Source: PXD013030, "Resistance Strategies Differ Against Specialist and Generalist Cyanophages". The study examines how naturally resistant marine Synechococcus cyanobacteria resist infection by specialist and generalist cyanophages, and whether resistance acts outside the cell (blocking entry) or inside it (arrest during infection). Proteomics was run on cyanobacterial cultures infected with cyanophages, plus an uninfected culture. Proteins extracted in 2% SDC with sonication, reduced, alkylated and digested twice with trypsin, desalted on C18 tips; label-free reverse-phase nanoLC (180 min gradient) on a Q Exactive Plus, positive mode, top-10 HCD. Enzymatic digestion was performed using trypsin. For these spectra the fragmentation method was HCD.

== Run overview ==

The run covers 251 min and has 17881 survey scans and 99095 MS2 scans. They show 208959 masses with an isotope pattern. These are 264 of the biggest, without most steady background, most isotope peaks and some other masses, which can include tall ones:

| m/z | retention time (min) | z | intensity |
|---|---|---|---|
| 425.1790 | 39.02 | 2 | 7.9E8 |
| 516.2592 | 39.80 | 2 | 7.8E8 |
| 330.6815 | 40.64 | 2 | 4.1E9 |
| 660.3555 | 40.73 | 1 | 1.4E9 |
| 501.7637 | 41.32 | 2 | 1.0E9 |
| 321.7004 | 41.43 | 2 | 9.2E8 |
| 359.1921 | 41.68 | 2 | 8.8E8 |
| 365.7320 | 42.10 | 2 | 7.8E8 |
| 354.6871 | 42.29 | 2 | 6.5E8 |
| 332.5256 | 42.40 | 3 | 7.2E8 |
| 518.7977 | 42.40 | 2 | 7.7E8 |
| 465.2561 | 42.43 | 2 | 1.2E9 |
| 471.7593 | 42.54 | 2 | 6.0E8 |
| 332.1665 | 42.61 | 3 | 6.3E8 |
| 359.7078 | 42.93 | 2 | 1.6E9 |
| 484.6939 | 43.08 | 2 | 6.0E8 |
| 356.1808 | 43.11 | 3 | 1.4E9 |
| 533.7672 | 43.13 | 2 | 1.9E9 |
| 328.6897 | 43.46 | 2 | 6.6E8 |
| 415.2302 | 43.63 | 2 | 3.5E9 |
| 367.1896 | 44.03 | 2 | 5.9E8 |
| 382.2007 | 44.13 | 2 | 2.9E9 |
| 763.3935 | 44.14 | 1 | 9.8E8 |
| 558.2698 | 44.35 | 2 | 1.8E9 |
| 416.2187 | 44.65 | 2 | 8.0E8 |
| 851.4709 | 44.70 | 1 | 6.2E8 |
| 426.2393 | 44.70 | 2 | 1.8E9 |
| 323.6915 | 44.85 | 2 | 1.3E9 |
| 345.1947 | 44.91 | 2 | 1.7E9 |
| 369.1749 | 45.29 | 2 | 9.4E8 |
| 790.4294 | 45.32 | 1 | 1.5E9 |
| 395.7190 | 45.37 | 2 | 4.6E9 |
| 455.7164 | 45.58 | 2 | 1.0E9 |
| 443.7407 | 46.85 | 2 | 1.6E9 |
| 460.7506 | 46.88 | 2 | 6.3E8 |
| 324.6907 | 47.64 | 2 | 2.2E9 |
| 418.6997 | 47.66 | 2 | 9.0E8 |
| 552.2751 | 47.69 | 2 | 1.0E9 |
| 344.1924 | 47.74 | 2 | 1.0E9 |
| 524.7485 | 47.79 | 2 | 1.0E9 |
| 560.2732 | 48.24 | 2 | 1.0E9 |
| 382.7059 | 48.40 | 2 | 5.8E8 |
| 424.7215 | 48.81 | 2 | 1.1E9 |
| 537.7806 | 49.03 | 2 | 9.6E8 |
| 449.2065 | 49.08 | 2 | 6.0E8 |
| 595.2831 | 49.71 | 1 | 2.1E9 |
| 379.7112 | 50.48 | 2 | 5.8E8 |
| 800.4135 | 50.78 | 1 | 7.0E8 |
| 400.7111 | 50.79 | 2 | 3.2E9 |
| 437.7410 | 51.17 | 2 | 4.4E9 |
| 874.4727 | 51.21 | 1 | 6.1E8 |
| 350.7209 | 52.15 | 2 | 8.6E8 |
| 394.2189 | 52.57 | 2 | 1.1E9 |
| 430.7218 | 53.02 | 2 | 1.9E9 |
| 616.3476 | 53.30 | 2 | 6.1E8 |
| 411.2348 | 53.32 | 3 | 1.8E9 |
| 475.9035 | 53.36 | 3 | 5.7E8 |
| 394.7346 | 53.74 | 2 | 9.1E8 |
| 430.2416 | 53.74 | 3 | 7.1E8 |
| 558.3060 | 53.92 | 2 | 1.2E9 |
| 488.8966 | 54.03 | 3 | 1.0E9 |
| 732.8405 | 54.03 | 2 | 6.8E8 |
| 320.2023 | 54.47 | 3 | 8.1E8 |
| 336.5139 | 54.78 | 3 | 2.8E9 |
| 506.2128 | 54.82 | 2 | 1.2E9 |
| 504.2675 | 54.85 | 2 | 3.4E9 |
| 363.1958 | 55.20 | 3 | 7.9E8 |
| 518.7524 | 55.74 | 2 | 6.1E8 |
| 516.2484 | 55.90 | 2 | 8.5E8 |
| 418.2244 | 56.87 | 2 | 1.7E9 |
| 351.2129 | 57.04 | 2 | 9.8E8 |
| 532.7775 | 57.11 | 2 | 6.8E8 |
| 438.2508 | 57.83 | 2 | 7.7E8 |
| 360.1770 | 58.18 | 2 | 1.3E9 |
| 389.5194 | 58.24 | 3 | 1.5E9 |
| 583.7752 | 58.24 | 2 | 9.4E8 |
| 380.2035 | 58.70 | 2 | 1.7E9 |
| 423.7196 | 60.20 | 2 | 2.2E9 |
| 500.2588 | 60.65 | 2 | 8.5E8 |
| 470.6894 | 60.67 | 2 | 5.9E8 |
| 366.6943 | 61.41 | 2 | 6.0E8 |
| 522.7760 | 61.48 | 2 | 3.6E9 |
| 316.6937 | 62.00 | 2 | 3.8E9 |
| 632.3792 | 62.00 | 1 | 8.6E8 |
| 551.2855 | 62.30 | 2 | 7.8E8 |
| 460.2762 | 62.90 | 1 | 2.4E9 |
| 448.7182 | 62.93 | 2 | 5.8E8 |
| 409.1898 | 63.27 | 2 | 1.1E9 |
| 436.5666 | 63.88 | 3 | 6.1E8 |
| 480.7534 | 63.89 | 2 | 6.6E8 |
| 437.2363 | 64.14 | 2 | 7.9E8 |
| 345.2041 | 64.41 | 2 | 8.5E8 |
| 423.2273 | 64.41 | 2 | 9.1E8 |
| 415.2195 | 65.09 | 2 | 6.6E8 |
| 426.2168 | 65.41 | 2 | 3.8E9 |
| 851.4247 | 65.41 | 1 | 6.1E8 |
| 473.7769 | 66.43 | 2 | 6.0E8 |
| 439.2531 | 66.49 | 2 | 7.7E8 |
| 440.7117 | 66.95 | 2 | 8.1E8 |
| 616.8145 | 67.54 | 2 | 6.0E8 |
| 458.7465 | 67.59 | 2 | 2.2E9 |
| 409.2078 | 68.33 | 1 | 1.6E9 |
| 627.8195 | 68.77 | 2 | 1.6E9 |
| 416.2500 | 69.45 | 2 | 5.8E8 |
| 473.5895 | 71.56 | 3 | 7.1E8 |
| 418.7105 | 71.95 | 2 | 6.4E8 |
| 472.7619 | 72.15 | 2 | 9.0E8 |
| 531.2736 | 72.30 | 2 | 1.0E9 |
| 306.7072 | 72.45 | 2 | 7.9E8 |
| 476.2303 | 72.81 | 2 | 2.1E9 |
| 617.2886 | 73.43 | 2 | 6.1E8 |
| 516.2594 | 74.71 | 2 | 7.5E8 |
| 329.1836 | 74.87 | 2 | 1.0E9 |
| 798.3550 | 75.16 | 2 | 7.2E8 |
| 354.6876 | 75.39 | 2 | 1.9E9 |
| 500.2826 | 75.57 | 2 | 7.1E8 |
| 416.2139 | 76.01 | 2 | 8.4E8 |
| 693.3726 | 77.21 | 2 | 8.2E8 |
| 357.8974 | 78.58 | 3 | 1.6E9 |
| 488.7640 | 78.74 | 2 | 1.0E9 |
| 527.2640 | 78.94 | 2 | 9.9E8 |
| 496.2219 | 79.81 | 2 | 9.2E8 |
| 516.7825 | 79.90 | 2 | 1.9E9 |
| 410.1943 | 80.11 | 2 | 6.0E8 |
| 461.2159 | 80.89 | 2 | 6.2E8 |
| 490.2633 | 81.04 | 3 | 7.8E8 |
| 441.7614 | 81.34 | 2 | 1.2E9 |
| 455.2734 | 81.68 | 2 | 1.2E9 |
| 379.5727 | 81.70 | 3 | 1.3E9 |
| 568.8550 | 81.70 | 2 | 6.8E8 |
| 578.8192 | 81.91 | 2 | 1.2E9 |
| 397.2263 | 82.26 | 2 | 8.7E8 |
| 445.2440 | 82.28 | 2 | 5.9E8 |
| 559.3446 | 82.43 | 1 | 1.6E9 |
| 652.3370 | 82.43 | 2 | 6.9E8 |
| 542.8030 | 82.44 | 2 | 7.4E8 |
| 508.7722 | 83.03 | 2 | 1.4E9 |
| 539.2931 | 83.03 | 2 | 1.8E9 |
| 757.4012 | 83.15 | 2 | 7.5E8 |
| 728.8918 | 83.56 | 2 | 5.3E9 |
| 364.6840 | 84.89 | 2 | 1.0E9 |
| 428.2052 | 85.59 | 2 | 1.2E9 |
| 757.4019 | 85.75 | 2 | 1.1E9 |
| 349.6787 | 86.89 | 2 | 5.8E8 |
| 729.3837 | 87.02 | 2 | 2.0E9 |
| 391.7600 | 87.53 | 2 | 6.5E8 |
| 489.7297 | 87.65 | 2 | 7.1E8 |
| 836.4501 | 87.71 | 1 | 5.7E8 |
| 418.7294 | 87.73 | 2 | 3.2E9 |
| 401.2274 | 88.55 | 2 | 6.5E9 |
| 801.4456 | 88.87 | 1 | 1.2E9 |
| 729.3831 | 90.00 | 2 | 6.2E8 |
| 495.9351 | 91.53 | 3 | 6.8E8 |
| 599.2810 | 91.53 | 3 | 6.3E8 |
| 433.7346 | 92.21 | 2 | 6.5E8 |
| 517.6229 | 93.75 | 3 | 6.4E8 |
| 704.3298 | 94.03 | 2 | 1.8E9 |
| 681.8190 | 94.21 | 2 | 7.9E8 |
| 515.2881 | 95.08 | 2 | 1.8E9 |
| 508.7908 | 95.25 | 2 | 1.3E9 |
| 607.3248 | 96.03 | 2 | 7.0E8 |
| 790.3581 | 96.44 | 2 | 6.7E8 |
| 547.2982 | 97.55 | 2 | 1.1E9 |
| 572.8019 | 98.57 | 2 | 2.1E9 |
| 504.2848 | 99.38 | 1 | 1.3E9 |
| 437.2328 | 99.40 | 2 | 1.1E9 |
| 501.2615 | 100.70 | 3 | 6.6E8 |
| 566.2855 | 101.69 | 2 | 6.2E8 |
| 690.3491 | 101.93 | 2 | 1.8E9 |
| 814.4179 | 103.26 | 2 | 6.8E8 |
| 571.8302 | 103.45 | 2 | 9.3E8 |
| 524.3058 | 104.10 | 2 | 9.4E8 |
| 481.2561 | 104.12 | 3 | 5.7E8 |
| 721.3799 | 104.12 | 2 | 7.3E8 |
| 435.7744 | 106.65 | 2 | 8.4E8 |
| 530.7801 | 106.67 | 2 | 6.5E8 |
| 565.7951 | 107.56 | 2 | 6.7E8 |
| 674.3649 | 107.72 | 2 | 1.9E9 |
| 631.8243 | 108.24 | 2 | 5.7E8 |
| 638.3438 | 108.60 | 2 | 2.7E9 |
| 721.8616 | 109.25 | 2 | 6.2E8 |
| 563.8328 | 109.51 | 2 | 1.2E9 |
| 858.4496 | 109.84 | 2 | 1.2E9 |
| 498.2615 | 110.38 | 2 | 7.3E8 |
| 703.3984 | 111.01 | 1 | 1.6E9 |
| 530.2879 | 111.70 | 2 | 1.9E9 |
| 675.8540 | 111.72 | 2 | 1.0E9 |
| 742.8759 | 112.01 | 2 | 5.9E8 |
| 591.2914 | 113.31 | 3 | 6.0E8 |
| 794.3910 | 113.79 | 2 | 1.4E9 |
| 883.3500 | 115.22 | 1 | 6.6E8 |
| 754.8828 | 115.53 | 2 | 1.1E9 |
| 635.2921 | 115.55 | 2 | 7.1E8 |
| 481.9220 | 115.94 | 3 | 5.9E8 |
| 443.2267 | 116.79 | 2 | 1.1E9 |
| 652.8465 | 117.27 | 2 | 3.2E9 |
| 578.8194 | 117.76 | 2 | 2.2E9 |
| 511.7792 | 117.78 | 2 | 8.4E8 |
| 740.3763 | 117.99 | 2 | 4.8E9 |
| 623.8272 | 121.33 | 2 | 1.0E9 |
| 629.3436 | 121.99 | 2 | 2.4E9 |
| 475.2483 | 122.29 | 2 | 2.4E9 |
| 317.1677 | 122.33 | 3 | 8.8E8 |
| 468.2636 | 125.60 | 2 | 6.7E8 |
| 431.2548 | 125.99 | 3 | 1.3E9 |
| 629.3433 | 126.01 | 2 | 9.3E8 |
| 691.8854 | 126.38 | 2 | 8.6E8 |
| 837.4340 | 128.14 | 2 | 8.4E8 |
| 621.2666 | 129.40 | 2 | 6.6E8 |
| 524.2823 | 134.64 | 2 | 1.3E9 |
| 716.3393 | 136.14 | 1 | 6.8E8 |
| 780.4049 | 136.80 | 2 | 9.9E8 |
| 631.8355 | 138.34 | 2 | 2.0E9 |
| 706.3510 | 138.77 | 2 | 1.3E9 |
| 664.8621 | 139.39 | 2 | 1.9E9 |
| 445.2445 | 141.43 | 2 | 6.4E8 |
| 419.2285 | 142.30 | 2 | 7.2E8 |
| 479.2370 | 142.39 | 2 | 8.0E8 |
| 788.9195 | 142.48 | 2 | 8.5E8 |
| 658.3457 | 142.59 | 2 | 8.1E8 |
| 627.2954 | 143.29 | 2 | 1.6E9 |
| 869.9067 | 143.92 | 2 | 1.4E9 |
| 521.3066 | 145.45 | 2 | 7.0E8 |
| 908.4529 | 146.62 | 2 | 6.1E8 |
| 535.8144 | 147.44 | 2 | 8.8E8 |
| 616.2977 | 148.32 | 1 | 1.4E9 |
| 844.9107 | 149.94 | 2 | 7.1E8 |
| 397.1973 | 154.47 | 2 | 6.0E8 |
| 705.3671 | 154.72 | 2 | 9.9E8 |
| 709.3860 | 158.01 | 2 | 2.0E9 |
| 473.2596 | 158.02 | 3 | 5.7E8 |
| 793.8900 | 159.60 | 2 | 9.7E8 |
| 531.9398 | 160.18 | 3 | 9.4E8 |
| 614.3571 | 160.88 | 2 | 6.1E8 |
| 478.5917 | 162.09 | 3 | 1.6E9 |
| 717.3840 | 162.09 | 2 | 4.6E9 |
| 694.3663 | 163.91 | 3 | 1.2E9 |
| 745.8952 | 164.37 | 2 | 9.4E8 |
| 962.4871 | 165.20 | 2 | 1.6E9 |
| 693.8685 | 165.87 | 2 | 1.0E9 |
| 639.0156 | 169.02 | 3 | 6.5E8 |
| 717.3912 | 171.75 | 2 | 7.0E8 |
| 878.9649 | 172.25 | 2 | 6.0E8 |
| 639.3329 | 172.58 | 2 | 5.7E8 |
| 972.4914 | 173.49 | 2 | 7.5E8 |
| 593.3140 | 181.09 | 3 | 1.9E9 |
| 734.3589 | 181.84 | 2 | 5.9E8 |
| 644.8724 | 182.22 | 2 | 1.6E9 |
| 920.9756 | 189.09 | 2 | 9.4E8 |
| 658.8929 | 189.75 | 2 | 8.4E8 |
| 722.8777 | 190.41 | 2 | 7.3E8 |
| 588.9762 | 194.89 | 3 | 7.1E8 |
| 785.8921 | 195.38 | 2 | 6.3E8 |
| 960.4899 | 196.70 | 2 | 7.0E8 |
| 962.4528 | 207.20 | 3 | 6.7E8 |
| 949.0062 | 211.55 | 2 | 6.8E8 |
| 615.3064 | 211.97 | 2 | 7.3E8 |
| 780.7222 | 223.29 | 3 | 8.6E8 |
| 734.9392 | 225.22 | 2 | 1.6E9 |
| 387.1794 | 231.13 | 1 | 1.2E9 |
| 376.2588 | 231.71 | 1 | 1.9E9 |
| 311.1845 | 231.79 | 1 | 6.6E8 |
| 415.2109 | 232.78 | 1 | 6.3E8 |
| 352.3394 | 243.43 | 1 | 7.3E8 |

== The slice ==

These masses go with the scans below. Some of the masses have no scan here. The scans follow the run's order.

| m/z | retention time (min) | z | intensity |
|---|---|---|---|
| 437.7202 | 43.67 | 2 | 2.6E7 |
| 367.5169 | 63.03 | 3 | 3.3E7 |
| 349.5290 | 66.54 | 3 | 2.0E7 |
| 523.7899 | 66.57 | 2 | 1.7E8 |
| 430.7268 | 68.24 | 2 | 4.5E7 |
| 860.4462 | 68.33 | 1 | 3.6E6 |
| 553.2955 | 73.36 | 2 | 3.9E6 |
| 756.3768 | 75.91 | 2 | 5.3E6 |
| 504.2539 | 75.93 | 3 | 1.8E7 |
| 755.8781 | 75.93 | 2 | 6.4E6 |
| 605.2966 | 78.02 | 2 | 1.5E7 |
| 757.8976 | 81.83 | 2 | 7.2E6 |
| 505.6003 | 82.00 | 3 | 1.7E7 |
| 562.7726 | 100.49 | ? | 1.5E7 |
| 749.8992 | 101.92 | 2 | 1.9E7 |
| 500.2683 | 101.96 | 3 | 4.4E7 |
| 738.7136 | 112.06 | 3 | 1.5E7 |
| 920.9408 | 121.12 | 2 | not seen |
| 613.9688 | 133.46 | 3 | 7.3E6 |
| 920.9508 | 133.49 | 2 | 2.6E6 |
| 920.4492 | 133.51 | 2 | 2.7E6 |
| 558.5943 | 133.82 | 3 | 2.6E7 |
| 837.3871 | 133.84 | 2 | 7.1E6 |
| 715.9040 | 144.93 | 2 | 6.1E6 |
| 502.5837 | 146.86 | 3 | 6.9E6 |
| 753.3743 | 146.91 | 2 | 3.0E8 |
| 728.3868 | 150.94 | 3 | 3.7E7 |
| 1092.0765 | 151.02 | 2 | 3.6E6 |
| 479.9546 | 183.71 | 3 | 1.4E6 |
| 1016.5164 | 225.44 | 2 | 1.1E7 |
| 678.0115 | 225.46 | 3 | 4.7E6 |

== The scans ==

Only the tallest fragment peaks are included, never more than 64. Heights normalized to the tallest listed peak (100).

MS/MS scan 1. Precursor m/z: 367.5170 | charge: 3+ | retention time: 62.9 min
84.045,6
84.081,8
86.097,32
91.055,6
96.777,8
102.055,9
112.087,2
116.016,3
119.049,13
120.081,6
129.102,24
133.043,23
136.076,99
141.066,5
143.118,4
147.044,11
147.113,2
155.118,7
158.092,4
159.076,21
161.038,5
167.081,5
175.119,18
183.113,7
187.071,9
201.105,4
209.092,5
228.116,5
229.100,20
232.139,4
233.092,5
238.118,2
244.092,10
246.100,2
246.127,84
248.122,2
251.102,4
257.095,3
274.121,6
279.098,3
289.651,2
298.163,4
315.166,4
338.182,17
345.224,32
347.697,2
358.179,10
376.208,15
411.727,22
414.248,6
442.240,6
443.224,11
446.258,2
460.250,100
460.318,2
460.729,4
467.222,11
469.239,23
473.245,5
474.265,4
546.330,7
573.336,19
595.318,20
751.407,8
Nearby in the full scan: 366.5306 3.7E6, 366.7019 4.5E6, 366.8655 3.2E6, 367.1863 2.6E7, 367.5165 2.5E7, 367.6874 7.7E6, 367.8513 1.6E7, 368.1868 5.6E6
Proposed peptides: {"YDAGVKEYR": "confident"}
Fragment matches: 84.045 is imm. E-18; 84.081 is imm. K-17; 102.055 is imm. E; 112.087 is imm. R-17; 136.076 is imm. Y; 158.092 is y1-17; 175.119 is y1; 244.092 is internal-DAG; 251.102 is a2; 279.098 is b2; 289.651 is y4-17^2; 298.163 is y4^2; 338.182 is y2; 347.697 is y5^2; 376.208 is y6^2; 411.727 is y7^2; 460.729 is y8-17^2; 467.222 is y3; 469.239 is y8^2; 595.318 is y4; 751.407 is y6

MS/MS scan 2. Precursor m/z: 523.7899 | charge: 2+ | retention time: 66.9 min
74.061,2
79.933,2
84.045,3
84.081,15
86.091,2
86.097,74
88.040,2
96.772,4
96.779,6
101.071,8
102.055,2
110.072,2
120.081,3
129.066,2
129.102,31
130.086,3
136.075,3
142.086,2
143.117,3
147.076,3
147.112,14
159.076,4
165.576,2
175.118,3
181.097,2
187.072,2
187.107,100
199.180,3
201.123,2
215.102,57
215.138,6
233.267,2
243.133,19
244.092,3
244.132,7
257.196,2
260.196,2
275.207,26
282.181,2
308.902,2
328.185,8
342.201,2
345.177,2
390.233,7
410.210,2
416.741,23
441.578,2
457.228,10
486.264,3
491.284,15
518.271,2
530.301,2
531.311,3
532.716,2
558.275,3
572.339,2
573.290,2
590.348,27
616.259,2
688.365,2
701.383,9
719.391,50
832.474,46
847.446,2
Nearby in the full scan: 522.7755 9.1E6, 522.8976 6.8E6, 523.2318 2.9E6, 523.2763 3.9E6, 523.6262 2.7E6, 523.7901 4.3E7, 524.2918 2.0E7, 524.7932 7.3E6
Proposed peptides: {"DVIEVTDKK": "confident"}
Fragment matches: 74.061 is imm. T; 84.045 is imm. E-18; 84.081 is imm. K-17; 86.097 is imm. L/I; 88.040 is a1; 102.055 is imm. E; 129.102 is y1-18; 130.086 is y1-17; 147.112 is y1; 187.107 is a2; 201.123 is internal-VT; 215.102 is b2; 215.138 is internal-IE-28; 243.133 is internal-IE; 257.196 is y2-18; 275.207 is y2; 328.185 is b3; 342.201 is internal-VIE; 345.177 is internal-TDK; 390.233 is y3; 416.741 is y7^2; 457.228 is b4; 491.284 is y4; 572.339 is y5-18; 590.348 is y5; 701.383 is y6-18; 719.391 is y6; 832.474 is y7

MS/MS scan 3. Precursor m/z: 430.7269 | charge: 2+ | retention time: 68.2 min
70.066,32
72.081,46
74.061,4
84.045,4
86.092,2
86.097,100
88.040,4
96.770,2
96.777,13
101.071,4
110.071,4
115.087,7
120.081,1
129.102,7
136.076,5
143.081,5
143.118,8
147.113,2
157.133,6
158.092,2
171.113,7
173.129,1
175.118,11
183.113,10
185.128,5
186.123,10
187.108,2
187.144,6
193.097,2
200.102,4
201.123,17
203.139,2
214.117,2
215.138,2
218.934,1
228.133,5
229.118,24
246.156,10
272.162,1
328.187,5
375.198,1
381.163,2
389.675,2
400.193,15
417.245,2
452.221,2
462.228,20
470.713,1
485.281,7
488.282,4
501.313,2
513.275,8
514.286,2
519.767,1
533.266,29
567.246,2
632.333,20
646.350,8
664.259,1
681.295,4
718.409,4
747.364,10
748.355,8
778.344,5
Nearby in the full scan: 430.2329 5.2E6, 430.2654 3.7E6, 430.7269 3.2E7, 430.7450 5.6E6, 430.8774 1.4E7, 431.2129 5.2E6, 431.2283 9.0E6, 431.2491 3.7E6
Proposed peptides: {"LDVASEAR": "confident"}
Fragment matches: 72.081 is imm. V; 84.045 is imm. E-18; 86.097 is imm. L/I; 88.040 is imm. D; 143.118 is internal-VA-28; 158.092 is y1-17; 171.113 is internal-VA; 175.118 is y1; 201.123 is a2; 229.118 is b2; 246.156 is y2; 328.187 is b3; 375.198 is y3; 462.228 is y4; 533.266 is y5; 632.333 is y6; 747.364 is y7
Probable co-eluting peptide: RDQLPNDNYR [z=3] - 400.193 is b3; 452.221 is y3; 513.275 is b4; 681.295 is y5; 778.344 is y6

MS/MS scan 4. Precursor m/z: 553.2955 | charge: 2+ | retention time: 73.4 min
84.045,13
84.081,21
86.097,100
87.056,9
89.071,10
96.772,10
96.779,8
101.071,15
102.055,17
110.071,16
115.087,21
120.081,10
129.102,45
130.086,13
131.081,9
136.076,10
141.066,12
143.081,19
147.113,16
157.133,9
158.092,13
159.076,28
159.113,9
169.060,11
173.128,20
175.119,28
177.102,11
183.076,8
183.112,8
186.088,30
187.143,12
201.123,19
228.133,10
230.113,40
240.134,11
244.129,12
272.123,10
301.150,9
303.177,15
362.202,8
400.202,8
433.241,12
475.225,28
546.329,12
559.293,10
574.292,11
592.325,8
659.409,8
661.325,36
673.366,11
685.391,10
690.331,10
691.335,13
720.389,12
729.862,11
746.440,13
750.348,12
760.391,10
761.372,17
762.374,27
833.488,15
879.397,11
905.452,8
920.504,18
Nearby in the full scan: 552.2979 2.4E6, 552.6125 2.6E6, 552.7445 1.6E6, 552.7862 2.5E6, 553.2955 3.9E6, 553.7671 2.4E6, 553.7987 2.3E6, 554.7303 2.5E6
Proposed peptides: {"ANSSSLLASGAK": "confident"}
Fragment matches: 84.081 is imm. K-17; 86.097 is imm. L/I; 87.056 is imm. N; 129.102 is y1-18; 130.086 is y1-17; 147.113 is y1; 158.092 is a2; 169.060 is b2-17; 186.088 is b2; 201.123 is y2-17; 362.202 is y4; 433.241 is y5; 546.329 is y6; 659.409 is y7; 746.440 is y8; 920.504 is y10

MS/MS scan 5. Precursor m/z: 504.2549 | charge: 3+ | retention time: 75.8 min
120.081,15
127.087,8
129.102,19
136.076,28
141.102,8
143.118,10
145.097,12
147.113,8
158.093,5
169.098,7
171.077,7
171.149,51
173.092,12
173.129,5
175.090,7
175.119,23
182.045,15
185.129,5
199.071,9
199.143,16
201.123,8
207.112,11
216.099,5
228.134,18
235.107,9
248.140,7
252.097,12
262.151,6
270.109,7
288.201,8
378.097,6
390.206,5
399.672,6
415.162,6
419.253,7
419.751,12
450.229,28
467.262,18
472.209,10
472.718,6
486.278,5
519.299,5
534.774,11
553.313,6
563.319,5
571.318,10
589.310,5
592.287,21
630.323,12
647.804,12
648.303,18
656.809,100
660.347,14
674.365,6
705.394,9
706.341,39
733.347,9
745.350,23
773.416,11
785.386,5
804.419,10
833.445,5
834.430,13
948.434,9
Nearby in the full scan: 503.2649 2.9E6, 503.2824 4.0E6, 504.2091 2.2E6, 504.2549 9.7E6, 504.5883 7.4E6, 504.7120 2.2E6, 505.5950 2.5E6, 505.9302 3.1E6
Proposed peptides: {"VVEDREGYISTSR": "confident"}
Fragment matches: 136.076 is imm. Y; 158.093 is y1-17; 171.149 is a2; 173.129 is internal-IS-28; 175.119 is y1; 199.143 is b2; 201.123 is internal-IS; 262.151 is y2; 450.229 is y4; 534.774 is y9^2; 563.319 is y5; 592.287 is y10^2; 647.804 is y11-18^2; 648.303 is y11-17^2; 656.809 is y11^2; 706.341 is y12^2; 785.386 is b7; 948.434 is b8

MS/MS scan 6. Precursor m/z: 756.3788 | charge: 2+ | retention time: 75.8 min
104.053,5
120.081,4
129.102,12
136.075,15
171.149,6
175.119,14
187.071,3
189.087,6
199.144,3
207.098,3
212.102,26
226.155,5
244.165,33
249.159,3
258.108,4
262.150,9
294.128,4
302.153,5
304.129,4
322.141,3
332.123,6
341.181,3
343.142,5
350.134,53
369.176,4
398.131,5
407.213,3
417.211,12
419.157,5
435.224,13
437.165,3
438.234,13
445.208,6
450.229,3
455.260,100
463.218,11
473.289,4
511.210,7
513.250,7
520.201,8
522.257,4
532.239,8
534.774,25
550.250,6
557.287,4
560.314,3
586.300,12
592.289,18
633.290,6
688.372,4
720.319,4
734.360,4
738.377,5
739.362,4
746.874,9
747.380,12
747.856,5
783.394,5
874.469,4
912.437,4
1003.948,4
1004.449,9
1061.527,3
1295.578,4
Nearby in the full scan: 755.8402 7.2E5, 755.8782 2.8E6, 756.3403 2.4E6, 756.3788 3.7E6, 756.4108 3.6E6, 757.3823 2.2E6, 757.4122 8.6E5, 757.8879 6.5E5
Proposed peptides: {"VVEDREGYISTSR as its M+1 isotope": "confident"}
Fragment matches: 136.075 is imm. Y; 171.149 is a2; 175.119 is y1; 199.144 is b2; 262.150 is y2; 332.123 is internal-EGY-18; 350.134 is internal-EGY; 450.229 is y4; 463.218 is internal-EGYI; 522.257 is b9-18^2; 534.774 is y9^2; 592.289 is y10^2; 746.874 is precursor-18^2; 747.380 is precursor-18^2+i; 783.394 is y7; 912.437 is y8; 1061.527 is b9; 1295.578 is y11-17

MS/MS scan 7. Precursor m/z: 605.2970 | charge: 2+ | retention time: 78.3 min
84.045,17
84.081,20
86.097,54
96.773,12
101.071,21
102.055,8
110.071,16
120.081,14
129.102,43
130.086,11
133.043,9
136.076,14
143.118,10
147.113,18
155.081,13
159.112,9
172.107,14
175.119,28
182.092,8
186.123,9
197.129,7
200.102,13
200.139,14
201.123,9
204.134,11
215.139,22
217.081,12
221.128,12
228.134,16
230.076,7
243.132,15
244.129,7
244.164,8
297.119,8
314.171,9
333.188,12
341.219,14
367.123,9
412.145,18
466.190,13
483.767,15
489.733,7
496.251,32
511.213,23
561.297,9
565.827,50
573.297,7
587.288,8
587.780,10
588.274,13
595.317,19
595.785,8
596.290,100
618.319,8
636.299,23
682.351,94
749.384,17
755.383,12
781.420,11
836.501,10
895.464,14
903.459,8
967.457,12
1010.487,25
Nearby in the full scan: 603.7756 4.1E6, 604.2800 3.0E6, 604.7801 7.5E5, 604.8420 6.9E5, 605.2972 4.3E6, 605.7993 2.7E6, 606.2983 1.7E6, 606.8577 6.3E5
Proposed peptides: {"IEAM[+15.9949]IGSM[+15.9949]TPK": "confident"}
Fragment matches: 84.045 is imm. E-18; 84.081 is imm. K-17; 86.097 is imm. L/I; 102.055 is imm. E; 129.102 is y1-18; 130.086 is y1-17; 147.113 is y1; 215.139 is a2; 243.132 is b2; 244.164 is y2; 314.171 is b3; 573.297 is precursor-64^2; 596.290 is precursor-18^2; 636.299 is y6; 749.384 is y7; 903.459 is y9-64; 967.457 is y9

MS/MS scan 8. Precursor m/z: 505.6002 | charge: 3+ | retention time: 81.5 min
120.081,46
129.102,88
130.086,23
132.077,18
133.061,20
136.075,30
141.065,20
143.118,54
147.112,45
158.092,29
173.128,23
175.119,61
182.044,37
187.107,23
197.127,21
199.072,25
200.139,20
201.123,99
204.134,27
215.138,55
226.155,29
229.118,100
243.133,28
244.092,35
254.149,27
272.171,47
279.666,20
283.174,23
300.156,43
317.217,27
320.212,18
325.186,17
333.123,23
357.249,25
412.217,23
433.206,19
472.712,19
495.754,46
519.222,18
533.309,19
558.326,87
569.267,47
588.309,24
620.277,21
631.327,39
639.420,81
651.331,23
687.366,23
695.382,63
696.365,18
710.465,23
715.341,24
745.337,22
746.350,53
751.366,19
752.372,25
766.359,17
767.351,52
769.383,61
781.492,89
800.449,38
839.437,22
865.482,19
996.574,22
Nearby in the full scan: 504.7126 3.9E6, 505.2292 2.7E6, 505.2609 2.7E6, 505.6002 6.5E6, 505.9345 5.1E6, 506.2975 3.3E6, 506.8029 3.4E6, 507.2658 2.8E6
Proposed peptides: {"NAM[+15.9949]VSPVLEPDAKK": "fairly confident"}
Fragment matches: 129.102 is y1-18; 130.086 is y1-17; 147.112 is y1; 158.092 is a2; 279.666 is y5^2; 333.123 is b3; 519.222 is b5; 558.326 is y5; 687.366 is y6; 715.341 is b7; 800.449 is y7; 996.574 is y9

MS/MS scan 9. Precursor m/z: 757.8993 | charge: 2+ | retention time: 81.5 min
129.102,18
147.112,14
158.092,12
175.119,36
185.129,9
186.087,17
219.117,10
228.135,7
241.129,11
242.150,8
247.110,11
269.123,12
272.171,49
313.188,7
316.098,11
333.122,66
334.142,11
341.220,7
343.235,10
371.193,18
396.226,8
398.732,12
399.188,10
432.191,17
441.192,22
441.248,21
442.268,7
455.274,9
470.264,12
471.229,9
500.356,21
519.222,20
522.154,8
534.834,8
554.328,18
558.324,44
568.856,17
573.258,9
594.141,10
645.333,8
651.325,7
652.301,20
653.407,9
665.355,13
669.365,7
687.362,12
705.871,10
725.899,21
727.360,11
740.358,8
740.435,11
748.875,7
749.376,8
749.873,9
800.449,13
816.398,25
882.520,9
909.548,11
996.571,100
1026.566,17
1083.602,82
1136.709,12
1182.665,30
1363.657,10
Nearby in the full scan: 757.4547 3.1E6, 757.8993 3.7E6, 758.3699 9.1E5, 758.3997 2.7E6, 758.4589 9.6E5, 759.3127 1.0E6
The same neutral mass as scan 8, in a different charge state and at about the same time. The peaks in common include that scan's b3, b5, y1, y5, y6, y7 and y9.
Proposed peptides: {"NAM[+15.9949]VSPVLEPDAKK": "confident"}
Fragment matches: 129.102 is y1-18; 147.112 is y1; 158.092 is a2; 186.087 is b2; 219.117 is internal-M[+15.9949]V-28; 247.110 is internal-M[+15.9949]V; 269.123 is b3-64; 316.098 is b3-17; 333.122 is b3; 334.142 is internal-M[+15.9949]VS; 432.191 is b4; 519.222 is b5; 558.324 is y5; 665.355 is y12^2; 687.362 is y6; 725.899 is precursor-64^2; 749.376 is precursor-17^2; 749.873 is precursor-17^2+i; 800.449 is y7; 996.571 is y9; 1083.602 is y10; 1182.665 is y11

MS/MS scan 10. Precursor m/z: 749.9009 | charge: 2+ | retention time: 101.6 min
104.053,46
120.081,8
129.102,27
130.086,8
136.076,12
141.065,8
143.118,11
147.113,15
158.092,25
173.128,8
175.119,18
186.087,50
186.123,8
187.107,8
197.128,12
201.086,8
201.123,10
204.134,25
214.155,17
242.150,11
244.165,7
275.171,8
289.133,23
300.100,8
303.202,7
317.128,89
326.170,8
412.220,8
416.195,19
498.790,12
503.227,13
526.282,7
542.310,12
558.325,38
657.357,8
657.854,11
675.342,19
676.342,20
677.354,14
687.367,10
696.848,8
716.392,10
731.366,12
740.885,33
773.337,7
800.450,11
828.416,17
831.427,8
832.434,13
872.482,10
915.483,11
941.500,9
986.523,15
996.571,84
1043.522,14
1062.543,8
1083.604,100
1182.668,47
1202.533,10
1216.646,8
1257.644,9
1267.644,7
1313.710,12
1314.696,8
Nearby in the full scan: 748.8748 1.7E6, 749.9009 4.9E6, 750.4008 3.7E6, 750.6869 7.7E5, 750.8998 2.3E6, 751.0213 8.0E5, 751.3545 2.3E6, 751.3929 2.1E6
Compared with scan 8, this peptide measures about 15.99 Da lighter. Shared peaks include that scan's y1, y5, y6, y7 and y9. Shifted by that mass: scan 8's b3 to 317.128, b5 to 503.227.
Proposed peptides: {"NAMVSPVLEPDAKK": "confident"}
Fragment matches: 104.053 is imm. M; 129.102 is y1-18; 130.086 is y1-17; 147.113 is y1; 158.092 is a2; 186.087 is b2; 187.107 is internal-VS; 197.128 is internal-PV; 289.133 is a3; 300.100 is b3-17; 317.128 is b3; 412.220 is internal-PDAK; 416.195 is b4; 498.790 is y9^2; 503.227 is b5; 542.310 is y10^2; 558.325 is y5; 657.357 is y12^2; 657.854 is y12^2+i; 687.367 is y6; 800.450 is y7; 996.571 is y9; 1083.604 is y10; 1182.668 is y11; 1313.710 is y12

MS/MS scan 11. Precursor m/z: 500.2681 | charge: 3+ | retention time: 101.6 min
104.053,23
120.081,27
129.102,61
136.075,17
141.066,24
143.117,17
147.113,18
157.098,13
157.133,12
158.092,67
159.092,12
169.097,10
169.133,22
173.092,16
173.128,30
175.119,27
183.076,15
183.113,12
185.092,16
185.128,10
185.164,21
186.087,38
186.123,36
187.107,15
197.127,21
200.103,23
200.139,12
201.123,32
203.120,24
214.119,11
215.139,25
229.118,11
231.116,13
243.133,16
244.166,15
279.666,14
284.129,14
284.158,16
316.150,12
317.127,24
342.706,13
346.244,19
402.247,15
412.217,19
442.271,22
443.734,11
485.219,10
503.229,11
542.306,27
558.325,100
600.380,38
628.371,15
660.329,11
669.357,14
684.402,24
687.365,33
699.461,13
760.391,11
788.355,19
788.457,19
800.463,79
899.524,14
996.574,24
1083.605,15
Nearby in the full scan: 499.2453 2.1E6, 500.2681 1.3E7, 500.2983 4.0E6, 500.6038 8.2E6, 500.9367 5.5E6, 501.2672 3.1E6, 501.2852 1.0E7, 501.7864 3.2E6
Same neutral mass as scan 10, at another charge and at about the same time. Shared peaks include that scan's b3, b5, y1, y5, y6, y9, y10 and y10^2.
Proposed peptides: {"NAMVSPVLEPDAKK": "confident"}
Fragment matches: 104.053 is imm. M; 129.102 is y1-18; 147.113 is y1; 158.092 is a2; 186.087 is b2; 279.666 is y5^2; 284.158 is internal-VSP; 317.127 is b3; 346.244 is y3; 412.217 is internal-PDAK; 485.219 is b5-18; 503.229 is b5; 542.306 is y10^2; 558.325 is y5; 669.357 is y6-18; 687.365 is y6; 899.524 is y8; 996.574 is y9; 1083.605 is y10

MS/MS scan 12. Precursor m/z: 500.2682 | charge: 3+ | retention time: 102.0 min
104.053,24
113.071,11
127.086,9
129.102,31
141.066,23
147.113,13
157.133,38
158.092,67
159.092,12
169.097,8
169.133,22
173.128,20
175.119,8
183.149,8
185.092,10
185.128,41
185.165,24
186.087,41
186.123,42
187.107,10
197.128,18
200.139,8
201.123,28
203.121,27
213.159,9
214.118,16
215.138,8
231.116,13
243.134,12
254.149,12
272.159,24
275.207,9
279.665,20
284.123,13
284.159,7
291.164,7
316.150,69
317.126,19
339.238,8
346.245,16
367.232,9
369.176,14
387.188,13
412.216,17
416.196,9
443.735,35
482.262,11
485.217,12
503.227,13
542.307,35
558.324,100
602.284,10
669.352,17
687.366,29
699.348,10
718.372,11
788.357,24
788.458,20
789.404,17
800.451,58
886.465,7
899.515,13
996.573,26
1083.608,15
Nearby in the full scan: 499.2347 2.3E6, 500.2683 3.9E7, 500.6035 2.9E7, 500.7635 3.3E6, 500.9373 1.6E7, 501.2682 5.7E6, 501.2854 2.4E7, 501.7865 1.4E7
Same precursor as scan 11 and at about the same time. The peaks in common include that scan's y3, y5, y5^2, y6, y8, y9, y10 and y10^2.
Proposed peptides: {"NAMVSPVLEPDAKK": "confident"}
Fragment matches: 104.053 is imm. M; 129.102 is y1-18; 147.113 is y1; 158.092 is a2; 169.097 is internal-VS-18; 169.133 is internal-PV-28; 185.092 is internal-SP; 185.165 is internal-VL-28; 186.087 is b2; 187.107 is internal-VS; 197.128 is internal-PV; 200.139 is internal-AK; 203.121 is internal-MV-28; 213.159 is internal-VL; 215.138 is internal-LE-28; 231.116 is internal-MV; 243.134 is internal-LE; 275.207 is y2; 279.665 is y5^2; 284.123 is internal-PDA; 284.159 is internal-VSP; 317.126 is b3; 346.245 is y3; 412.216 is internal-PDAK; 416.196 is b4; 485.217 is b5-18; 503.227 is b5; 542.307 is y10^2; 558.324 is y5; 669.352 is y6-18; 687.366 is y6; 699.348 is b7; 800.451 is y7; 899.515 is y8; 996.573 is y9; 1083.608 is y10

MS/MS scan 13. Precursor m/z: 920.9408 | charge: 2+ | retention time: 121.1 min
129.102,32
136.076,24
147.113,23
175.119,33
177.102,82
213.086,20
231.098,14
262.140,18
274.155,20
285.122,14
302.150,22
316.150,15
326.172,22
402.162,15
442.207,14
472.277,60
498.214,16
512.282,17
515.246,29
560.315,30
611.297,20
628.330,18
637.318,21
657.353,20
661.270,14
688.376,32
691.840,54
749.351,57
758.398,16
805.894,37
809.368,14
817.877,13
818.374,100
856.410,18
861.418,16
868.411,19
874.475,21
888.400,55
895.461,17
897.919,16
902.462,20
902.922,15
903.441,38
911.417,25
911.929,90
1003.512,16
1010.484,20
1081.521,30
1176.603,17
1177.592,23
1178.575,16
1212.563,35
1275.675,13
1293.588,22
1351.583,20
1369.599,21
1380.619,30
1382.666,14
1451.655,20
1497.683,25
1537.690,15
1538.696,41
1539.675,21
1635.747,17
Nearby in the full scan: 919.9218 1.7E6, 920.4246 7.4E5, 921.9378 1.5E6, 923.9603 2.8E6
Proposed peptides: {"ETLN[+0.9840]GLMADHTGQPLDK": "confident"}
Fragment matches: 129.102 is y1-18; 147.113 is y1; 213.086 is b2-18; 231.098 is b2; 262.140 is y2; 302.150 is internal-GLM; 326.172 is b3-18; 472.277 is y4; 498.214 is b5-18; 611.297 is b6-18; 657.353 is y6; 691.840 is y13^2; 749.351 is y14^2; 758.398 is y7; 805.894 is y15^2; 856.410 is y16^2; 895.461 is y8; 911.929 is precursor-18^2; 1010.484 is y9; 1081.521 is y10; 1212.563 is y11; 1351.583 is b13-18; 1369.599 is b13; 1382.666 is y13; 1497.683 is y14

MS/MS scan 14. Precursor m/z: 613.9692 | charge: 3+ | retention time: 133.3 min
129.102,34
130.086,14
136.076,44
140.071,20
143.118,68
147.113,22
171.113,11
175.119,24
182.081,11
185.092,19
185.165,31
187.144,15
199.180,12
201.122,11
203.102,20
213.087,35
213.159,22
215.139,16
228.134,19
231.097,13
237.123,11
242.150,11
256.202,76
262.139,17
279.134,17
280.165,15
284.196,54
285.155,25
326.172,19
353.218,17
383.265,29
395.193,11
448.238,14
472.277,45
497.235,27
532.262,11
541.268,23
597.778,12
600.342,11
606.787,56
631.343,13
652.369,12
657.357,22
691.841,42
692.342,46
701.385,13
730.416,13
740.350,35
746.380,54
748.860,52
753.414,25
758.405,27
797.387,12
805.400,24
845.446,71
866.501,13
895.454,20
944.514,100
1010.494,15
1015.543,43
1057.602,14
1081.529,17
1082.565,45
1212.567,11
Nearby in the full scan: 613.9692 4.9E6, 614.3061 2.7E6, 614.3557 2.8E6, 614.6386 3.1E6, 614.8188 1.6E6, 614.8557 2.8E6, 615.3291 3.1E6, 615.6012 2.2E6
Compared with scan 13, the neutral mass is about 0.98 Da lighter. Recurring here: that scan's y4, y6, y7, y8, y9, y10, y11 and y13^2. Moved by the same mass, divided by the ion's charge: that scan's y14^2 to 748.860, y15^2 to 805.400.
Proposed peptides: {"ETLNGLMADHTGQPLDK": "confident"}
Fragment matches: 129.102 is y1-18; 130.086 is y1-17; 147.113 is y1; 203.102 is a2; 213.087 is b2-18; 231.097 is b2; 262.139 is y2; 285.155 is internal-LNG; 326.172 is b3-18; 448.238 is y8^2; 472.277 is y4; 497.235 is b5-18; 532.262 is y10-18^2; 541.268 is y10^2; 597.778 is y11-18^2; 600.342 is y5; 606.787 is y11^2; 657.357 is y6; 691.841 is y13^2; 692.342 is y13^2+i; 740.350 is y14-17^2; 748.860 is y14^2; 758.405 is y7; 805.400 is y15^2; 895.454 is y8; 1010.494 is y9; 1081.529 is y10; 1212.567 is y11

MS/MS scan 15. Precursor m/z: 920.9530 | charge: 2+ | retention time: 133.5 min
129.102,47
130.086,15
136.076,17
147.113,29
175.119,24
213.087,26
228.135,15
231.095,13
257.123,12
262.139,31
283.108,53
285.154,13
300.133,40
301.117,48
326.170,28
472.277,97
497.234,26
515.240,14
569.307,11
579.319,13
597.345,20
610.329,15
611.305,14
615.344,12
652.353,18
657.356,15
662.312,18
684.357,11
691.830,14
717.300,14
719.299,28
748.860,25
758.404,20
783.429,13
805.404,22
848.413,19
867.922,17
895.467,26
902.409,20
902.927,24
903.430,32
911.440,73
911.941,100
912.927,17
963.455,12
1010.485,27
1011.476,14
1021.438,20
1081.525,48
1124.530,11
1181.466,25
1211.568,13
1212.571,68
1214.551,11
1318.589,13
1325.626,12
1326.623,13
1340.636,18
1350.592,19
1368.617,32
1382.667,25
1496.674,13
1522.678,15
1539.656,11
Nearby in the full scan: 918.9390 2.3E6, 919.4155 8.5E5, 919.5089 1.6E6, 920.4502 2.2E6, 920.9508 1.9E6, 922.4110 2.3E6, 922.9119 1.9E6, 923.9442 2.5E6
Proposed peptides: {"ETLNGLMADHTGQPLDK as its M+1 isotope": "confident"}
Fragment matches: 129.102 is y1-18; 130.086 is y1-17; 147.113 is y1; 213.087 is b2-18; 228.135 is internal-LN; 231.095 is b2; 262.139 is y2; 285.154 is internal-LNG; 326.170 is b3-18; 472.277 is y4; 497.234 is b5-18; 515.240 is b5; 611.305 is b6-17; 657.356 is y6; 691.830 is y13^2; 748.860 is y14^2; 758.404 is y7; 805.404 is y15^2; 895.467 is y8; 911.440 is precursor-18^2; 911.941 is precursor-17^2; 1010.485 is y9; 1081.525 is y10; 1212.571 is y11; 1350.592 is b13-18; 1368.617 is b13; 1382.667 is y13

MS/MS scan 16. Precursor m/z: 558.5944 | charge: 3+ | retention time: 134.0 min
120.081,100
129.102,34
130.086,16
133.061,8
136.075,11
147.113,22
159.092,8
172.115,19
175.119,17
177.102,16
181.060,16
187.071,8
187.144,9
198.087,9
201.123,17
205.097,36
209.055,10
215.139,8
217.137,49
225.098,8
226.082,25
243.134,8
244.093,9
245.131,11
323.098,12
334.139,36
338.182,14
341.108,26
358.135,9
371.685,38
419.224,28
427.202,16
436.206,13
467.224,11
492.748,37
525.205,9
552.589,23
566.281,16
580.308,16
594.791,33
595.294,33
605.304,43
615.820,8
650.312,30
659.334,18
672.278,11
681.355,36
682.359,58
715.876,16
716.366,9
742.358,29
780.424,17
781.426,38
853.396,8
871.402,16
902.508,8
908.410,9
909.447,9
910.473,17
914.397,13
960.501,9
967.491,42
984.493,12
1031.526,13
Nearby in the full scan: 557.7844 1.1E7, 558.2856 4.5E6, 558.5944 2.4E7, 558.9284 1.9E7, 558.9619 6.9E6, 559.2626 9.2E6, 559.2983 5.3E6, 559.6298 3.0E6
Proposed peptides: {"QNDQGFLEHWGNTK": "confident"}
Fragment matches: 120.081 is imm. F; 129.102 is y1-18; 130.086 is y1-17; 147.113 is y1; 159.092 is imm. W; 177.102 is internal-GF-28; 205.097 is internal-GF; 215.139 is internal-LE-28; 225.098 is b2-18; 226.082 is b2-17; 243.134 is internal-LE; 244.093 is internal-DQ; 341.108 is b3-17; 358.135 is b3; 371.685 is y6^2; 419.224 is y4; 427.202 is y7-18^2; 436.206 is y7^2; 492.748 is y8^2; 525.205 is b5-18; 552.589 is precursor-18^3; 566.281 is y9^2; 594.791 is y10^2; 595.294 is y10^2+i; 605.304 is y5; 650.312 is y11-17^2; 672.278 is b6-18; 742.358 is y6; 853.396 is y7-18; 871.402 is y7; 914.397 is b8-18; 984.493 is y8

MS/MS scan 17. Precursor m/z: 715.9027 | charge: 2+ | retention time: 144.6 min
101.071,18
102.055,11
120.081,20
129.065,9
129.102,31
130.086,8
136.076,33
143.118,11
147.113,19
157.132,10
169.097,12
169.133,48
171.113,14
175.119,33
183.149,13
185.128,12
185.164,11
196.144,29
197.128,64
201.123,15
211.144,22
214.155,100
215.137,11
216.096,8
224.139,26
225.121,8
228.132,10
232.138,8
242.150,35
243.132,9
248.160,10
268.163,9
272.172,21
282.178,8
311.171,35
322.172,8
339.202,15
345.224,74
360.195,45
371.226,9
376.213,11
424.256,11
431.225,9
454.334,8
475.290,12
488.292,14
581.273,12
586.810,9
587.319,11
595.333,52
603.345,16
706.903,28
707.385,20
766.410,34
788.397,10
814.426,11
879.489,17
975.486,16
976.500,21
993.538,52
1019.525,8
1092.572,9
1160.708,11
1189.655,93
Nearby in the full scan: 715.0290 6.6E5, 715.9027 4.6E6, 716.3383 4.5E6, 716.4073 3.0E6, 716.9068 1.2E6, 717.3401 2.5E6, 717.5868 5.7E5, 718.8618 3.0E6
Proposed peptides: {"QLPVNLYQVQTK": "confident"}
Fragment matches: 101.071 is a1; 129.102 is y1-18; 130.086 is y1-17; 136.076 is imm. Y; 147.113 is y1; 169.133 is internal-PV-28; 183.149 is internal-LP-28; 197.128 is internal-PV; 211.144 is internal-LP; 214.155 is a2; 224.139 is b2-18; 225.121 is b2-17; 228.132 is internal-NL; 242.150 is b2; 248.160 is y2; 311.171 is internal-PVN; 322.172 is b3-17; 339.202 is b3; 424.256 is internal-LPVN; 475.290 is y4; 587.319 is internal-PVNLY; 595.333 is y10^2; 603.345 is y5; 706.903 is precursor-18^2; 707.385 is precursor-17^2; 766.410 is y6; 879.489 is y7; 976.500 is y8-17; 993.538 is y8; 1189.655 is y10

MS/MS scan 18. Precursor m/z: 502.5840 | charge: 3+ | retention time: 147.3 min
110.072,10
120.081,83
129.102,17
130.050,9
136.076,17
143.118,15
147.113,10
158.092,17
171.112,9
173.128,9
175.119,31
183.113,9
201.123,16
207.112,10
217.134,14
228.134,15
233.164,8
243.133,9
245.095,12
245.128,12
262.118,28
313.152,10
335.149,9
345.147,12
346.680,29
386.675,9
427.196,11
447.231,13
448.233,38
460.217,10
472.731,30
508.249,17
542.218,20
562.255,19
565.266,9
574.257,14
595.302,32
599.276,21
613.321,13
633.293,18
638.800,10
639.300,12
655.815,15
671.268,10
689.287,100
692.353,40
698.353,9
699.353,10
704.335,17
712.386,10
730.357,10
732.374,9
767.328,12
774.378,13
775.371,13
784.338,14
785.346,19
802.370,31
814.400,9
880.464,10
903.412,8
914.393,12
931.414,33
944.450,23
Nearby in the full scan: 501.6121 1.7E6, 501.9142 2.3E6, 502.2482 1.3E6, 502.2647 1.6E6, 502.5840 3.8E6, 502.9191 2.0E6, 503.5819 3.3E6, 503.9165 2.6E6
Proposed peptides: {"VPTVDTSNPFIC[+57.0215]R": "fairly confident"}
Fragment matches: 120.081 is imm. F; 158.092 is y1-17; 175.119 is y1; 335.149 is y2; 346.680 is y5^2; 448.233 is y3; 595.302 is y4; 613.321 is b6; 692.353 is y5; 814.400 is b8

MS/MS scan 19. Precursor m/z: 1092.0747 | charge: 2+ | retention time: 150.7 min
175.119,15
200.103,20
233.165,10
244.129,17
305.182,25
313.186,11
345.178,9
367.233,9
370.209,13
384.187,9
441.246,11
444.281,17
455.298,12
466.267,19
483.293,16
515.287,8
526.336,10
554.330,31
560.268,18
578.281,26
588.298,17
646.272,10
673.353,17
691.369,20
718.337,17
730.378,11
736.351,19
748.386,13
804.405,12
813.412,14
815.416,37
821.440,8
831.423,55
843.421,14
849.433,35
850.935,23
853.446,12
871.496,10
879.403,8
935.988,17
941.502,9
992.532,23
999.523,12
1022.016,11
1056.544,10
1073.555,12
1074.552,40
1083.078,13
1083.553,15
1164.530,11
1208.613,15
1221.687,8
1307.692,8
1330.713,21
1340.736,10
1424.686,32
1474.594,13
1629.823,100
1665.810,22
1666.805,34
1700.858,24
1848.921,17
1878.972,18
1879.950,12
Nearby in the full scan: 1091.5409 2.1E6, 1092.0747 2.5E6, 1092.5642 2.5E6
Proposed peptides: {"AQLGLAPSDAFIRPSAPADTGK": "confident"}
Fragment matches: 200.103 is b2; 305.182 is y3; 313.186 is b3; 370.209 is b4; 455.298 is a5; 466.267 is b5-17; 483.293 is b5; 526.336 is a6; 554.330 is b6; 588.298 is y6; 815.416 is y16^2; 843.421 is y9; 850.935 is y17^2; 853.446 is b9; 935.988 is y19^2; 992.532 is y20^2; 999.523 is y10; 1083.078 is precursor-18^2; 1330.713 is y13; 1340.736 is b13; 1629.823 is y16; 1700.858 is y17; 1878.972 is b19

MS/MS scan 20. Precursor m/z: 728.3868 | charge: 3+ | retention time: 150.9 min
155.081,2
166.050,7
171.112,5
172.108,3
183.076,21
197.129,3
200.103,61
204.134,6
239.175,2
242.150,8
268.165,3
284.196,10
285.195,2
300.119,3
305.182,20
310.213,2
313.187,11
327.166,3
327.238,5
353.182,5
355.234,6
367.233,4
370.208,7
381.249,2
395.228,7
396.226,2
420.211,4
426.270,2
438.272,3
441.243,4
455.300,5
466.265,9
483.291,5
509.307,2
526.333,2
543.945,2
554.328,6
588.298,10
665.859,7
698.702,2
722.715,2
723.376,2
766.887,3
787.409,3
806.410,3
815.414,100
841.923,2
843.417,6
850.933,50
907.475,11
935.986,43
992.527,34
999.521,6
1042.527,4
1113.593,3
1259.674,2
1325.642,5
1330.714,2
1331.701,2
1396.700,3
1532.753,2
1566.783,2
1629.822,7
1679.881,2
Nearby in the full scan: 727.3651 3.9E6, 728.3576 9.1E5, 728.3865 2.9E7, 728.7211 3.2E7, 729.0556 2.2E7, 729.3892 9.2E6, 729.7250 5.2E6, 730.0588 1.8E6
Same neutral mass as scan 19, in a different charge state and at about the same time. Recurring here: scan 19's y9, y10, y13, y16, y16^2, y17^2, y19^2 and y20^2.
Proposed peptides: {"AQLGLAPSDAFIRPSAPADTGK": "confident"}
Fragment matches: 171.112 is internal-LG; 172.108 is a2; 183.076 is b2-17; 200.103 is b2; 204.134 is y2; 242.150 is internal-QL; 284.196 is internal-LGL; 285.195 is a3; 300.119 is internal-PSD; 305.182 is y3; 313.187 is b3; 327.166 is internal-SAPA; 353.182 is b4-17; 355.234 is internal-LGLA; 370.208 is b4; 420.211 is y4; 455.300 is a5; 466.265 is b5-17; 483.291 is b5; 526.333 is a6; 554.328 is b6; 588.298 is y6; 665.859 is y13^2; 722.715 is precursor-17^3; 723.376 is y14^2; 766.887 is y15^2; 806.410 is y16-18^2; 815.414 is y16^2; 841.923 is y17-18^2; 843.417 is y9; 850.933 is y17^2; 907.475 is y18^2; 935.986 is y19^2; 992.527 is y20^2; 999.521 is y10; 1259.674 is y12; 1330.714 is y13; 1629.822 is y16

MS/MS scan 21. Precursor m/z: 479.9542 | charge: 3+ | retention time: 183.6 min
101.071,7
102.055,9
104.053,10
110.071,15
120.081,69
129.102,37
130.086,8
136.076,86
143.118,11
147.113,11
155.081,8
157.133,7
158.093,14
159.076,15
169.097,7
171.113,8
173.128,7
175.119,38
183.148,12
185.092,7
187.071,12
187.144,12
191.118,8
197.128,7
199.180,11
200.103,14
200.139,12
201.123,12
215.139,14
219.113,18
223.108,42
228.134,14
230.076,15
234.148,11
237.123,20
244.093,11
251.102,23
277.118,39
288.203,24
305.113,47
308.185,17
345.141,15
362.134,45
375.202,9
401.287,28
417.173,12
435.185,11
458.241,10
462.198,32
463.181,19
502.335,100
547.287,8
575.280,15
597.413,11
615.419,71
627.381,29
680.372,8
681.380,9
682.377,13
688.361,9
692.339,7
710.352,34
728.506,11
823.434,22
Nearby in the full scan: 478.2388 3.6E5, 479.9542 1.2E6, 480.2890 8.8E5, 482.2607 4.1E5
Proposed peptides: {"YKAPSYLLTLIR": "confident"}
Fragment matches: 136.076 is imm. Y; 158.093 is y1-17; 175.119 is y1; 288.203 is y2; 401.287 is y3; 502.335 is y4; 547.287 is b5; 597.413 is y5-18; 615.419 is y5; 692.339 is b6-18; 710.352 is b6; 728.506 is y6; 823.434 is b7

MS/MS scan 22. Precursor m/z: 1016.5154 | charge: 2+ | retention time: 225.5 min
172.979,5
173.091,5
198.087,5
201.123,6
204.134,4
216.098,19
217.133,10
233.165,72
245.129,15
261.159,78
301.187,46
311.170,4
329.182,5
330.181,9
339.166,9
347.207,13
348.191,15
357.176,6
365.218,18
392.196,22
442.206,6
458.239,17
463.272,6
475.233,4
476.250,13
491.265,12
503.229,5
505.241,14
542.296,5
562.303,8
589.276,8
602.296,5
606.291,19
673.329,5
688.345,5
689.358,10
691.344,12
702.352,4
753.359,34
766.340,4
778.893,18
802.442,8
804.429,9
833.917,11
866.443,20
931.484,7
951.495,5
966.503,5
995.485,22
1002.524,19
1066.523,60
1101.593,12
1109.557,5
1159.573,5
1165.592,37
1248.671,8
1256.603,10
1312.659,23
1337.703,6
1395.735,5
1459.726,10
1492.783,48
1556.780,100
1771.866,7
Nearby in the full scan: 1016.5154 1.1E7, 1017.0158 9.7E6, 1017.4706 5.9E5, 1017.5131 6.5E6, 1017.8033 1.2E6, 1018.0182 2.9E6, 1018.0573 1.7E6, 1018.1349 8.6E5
Proposed peptides: {"FLSQPFFVAEIFTGM[+15.9949]PGK": "confident"}
Fragment matches: 198.087 is internal-SQ-18; 201.123 is internal-LS; 204.134 is y2; 216.098 is internal-SQ; 217.133 is internal-PF-28; 233.165 is a2; 245.129 is internal-PF; 261.159 is b2; 301.187 is y3; 311.170 is internal-LSQ-18; 329.182 is internal-LSQ; 330.181 is b3-18; 348.191 is b3; 392.196 is internal-PFF; 458.239 is b4-18; 476.250 is b4; 491.265 is internal-PFFV; 505.241 is y5; 542.296 is y6-64; 562.303 is internal-PFFVA; 606.291 is y6; 689.358 is y7-64; 691.344 is internal-PFFVAE; 753.359 is y7; 778.893 is y14^2; 802.442 is y8-64; 833.917 is y15-18^2; 866.443 is y8; 931.484 is y9-64; 966.503 is b8; 995.485 is y9; 1002.524 is y10-64; 1066.523 is y10; 1101.593 is y11-64; 1165.592 is y11; 1312.659 is y12; 1395.735 is y13-64; 1459.726 is y13; 1492.783 is y14-64; 1556.780 is y14; 1771.866 is y16

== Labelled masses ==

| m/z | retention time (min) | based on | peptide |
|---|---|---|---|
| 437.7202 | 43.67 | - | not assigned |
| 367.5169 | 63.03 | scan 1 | YDAGVKEYR |
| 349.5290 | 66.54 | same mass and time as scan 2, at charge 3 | DVIEVTDKK |
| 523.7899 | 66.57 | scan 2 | DVIEVTDKK |
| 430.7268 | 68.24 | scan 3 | LDVASEAR |
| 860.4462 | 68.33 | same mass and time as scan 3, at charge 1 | LDVASEAR |
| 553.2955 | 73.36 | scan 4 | ANSSSLLASGAK |
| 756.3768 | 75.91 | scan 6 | VVEDREGYISTSR as its M+1 isotope |
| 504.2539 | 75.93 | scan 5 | VVEDREGYISTSR |
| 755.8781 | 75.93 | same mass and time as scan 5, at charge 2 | VVEDREGYISTSR |
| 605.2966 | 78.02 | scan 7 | IEAM[+15.9949]IGSM[+15.9949]TPK |
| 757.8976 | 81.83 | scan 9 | NAM[+15.9949]VSPVLEPDAKK |
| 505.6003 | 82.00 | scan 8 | NAM[+15.9949]VSPVLEPDAKK |
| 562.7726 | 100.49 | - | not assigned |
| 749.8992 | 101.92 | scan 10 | NAMVSPVLEPDAKK |
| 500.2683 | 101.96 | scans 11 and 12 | NAMVSPVLEPDAKK |
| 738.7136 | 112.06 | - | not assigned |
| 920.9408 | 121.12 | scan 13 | ETLN[+0.9840]GLMADHTGQPLDK |
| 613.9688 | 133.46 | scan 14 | ETLNGLMADHTGQPLDK |
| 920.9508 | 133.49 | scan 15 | ETLNGLMADHTGQPLDK as its M+1 isotope |
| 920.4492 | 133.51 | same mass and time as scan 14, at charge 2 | ETLNGLMADHTGQPLDK |
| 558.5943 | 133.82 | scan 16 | QNDQGFLEHWGNTK |
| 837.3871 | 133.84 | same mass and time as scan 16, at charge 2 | QNDQGFLEHWGNTK |
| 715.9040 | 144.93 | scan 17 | QLPVNLYQVQTK |
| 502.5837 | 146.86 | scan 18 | VPTVDTSNPFIC[+57.0215]R |
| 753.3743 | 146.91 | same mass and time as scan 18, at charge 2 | VPTVDTSNPFIC[+57.0215]R |
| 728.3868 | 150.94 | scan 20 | AQLGLAPSDAFIRPSAPADTGK |
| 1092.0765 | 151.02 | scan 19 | AQLGLAPSDAFIRPSAPADTGK |
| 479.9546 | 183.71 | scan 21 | YKAPSYLLTLIR |
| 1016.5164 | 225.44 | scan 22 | FLSQPFFVAEIFTGM[+15.9949]PGK |
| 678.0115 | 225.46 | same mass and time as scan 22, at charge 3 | FLSQPFFVAEIFTGM[+15.9949]PGK |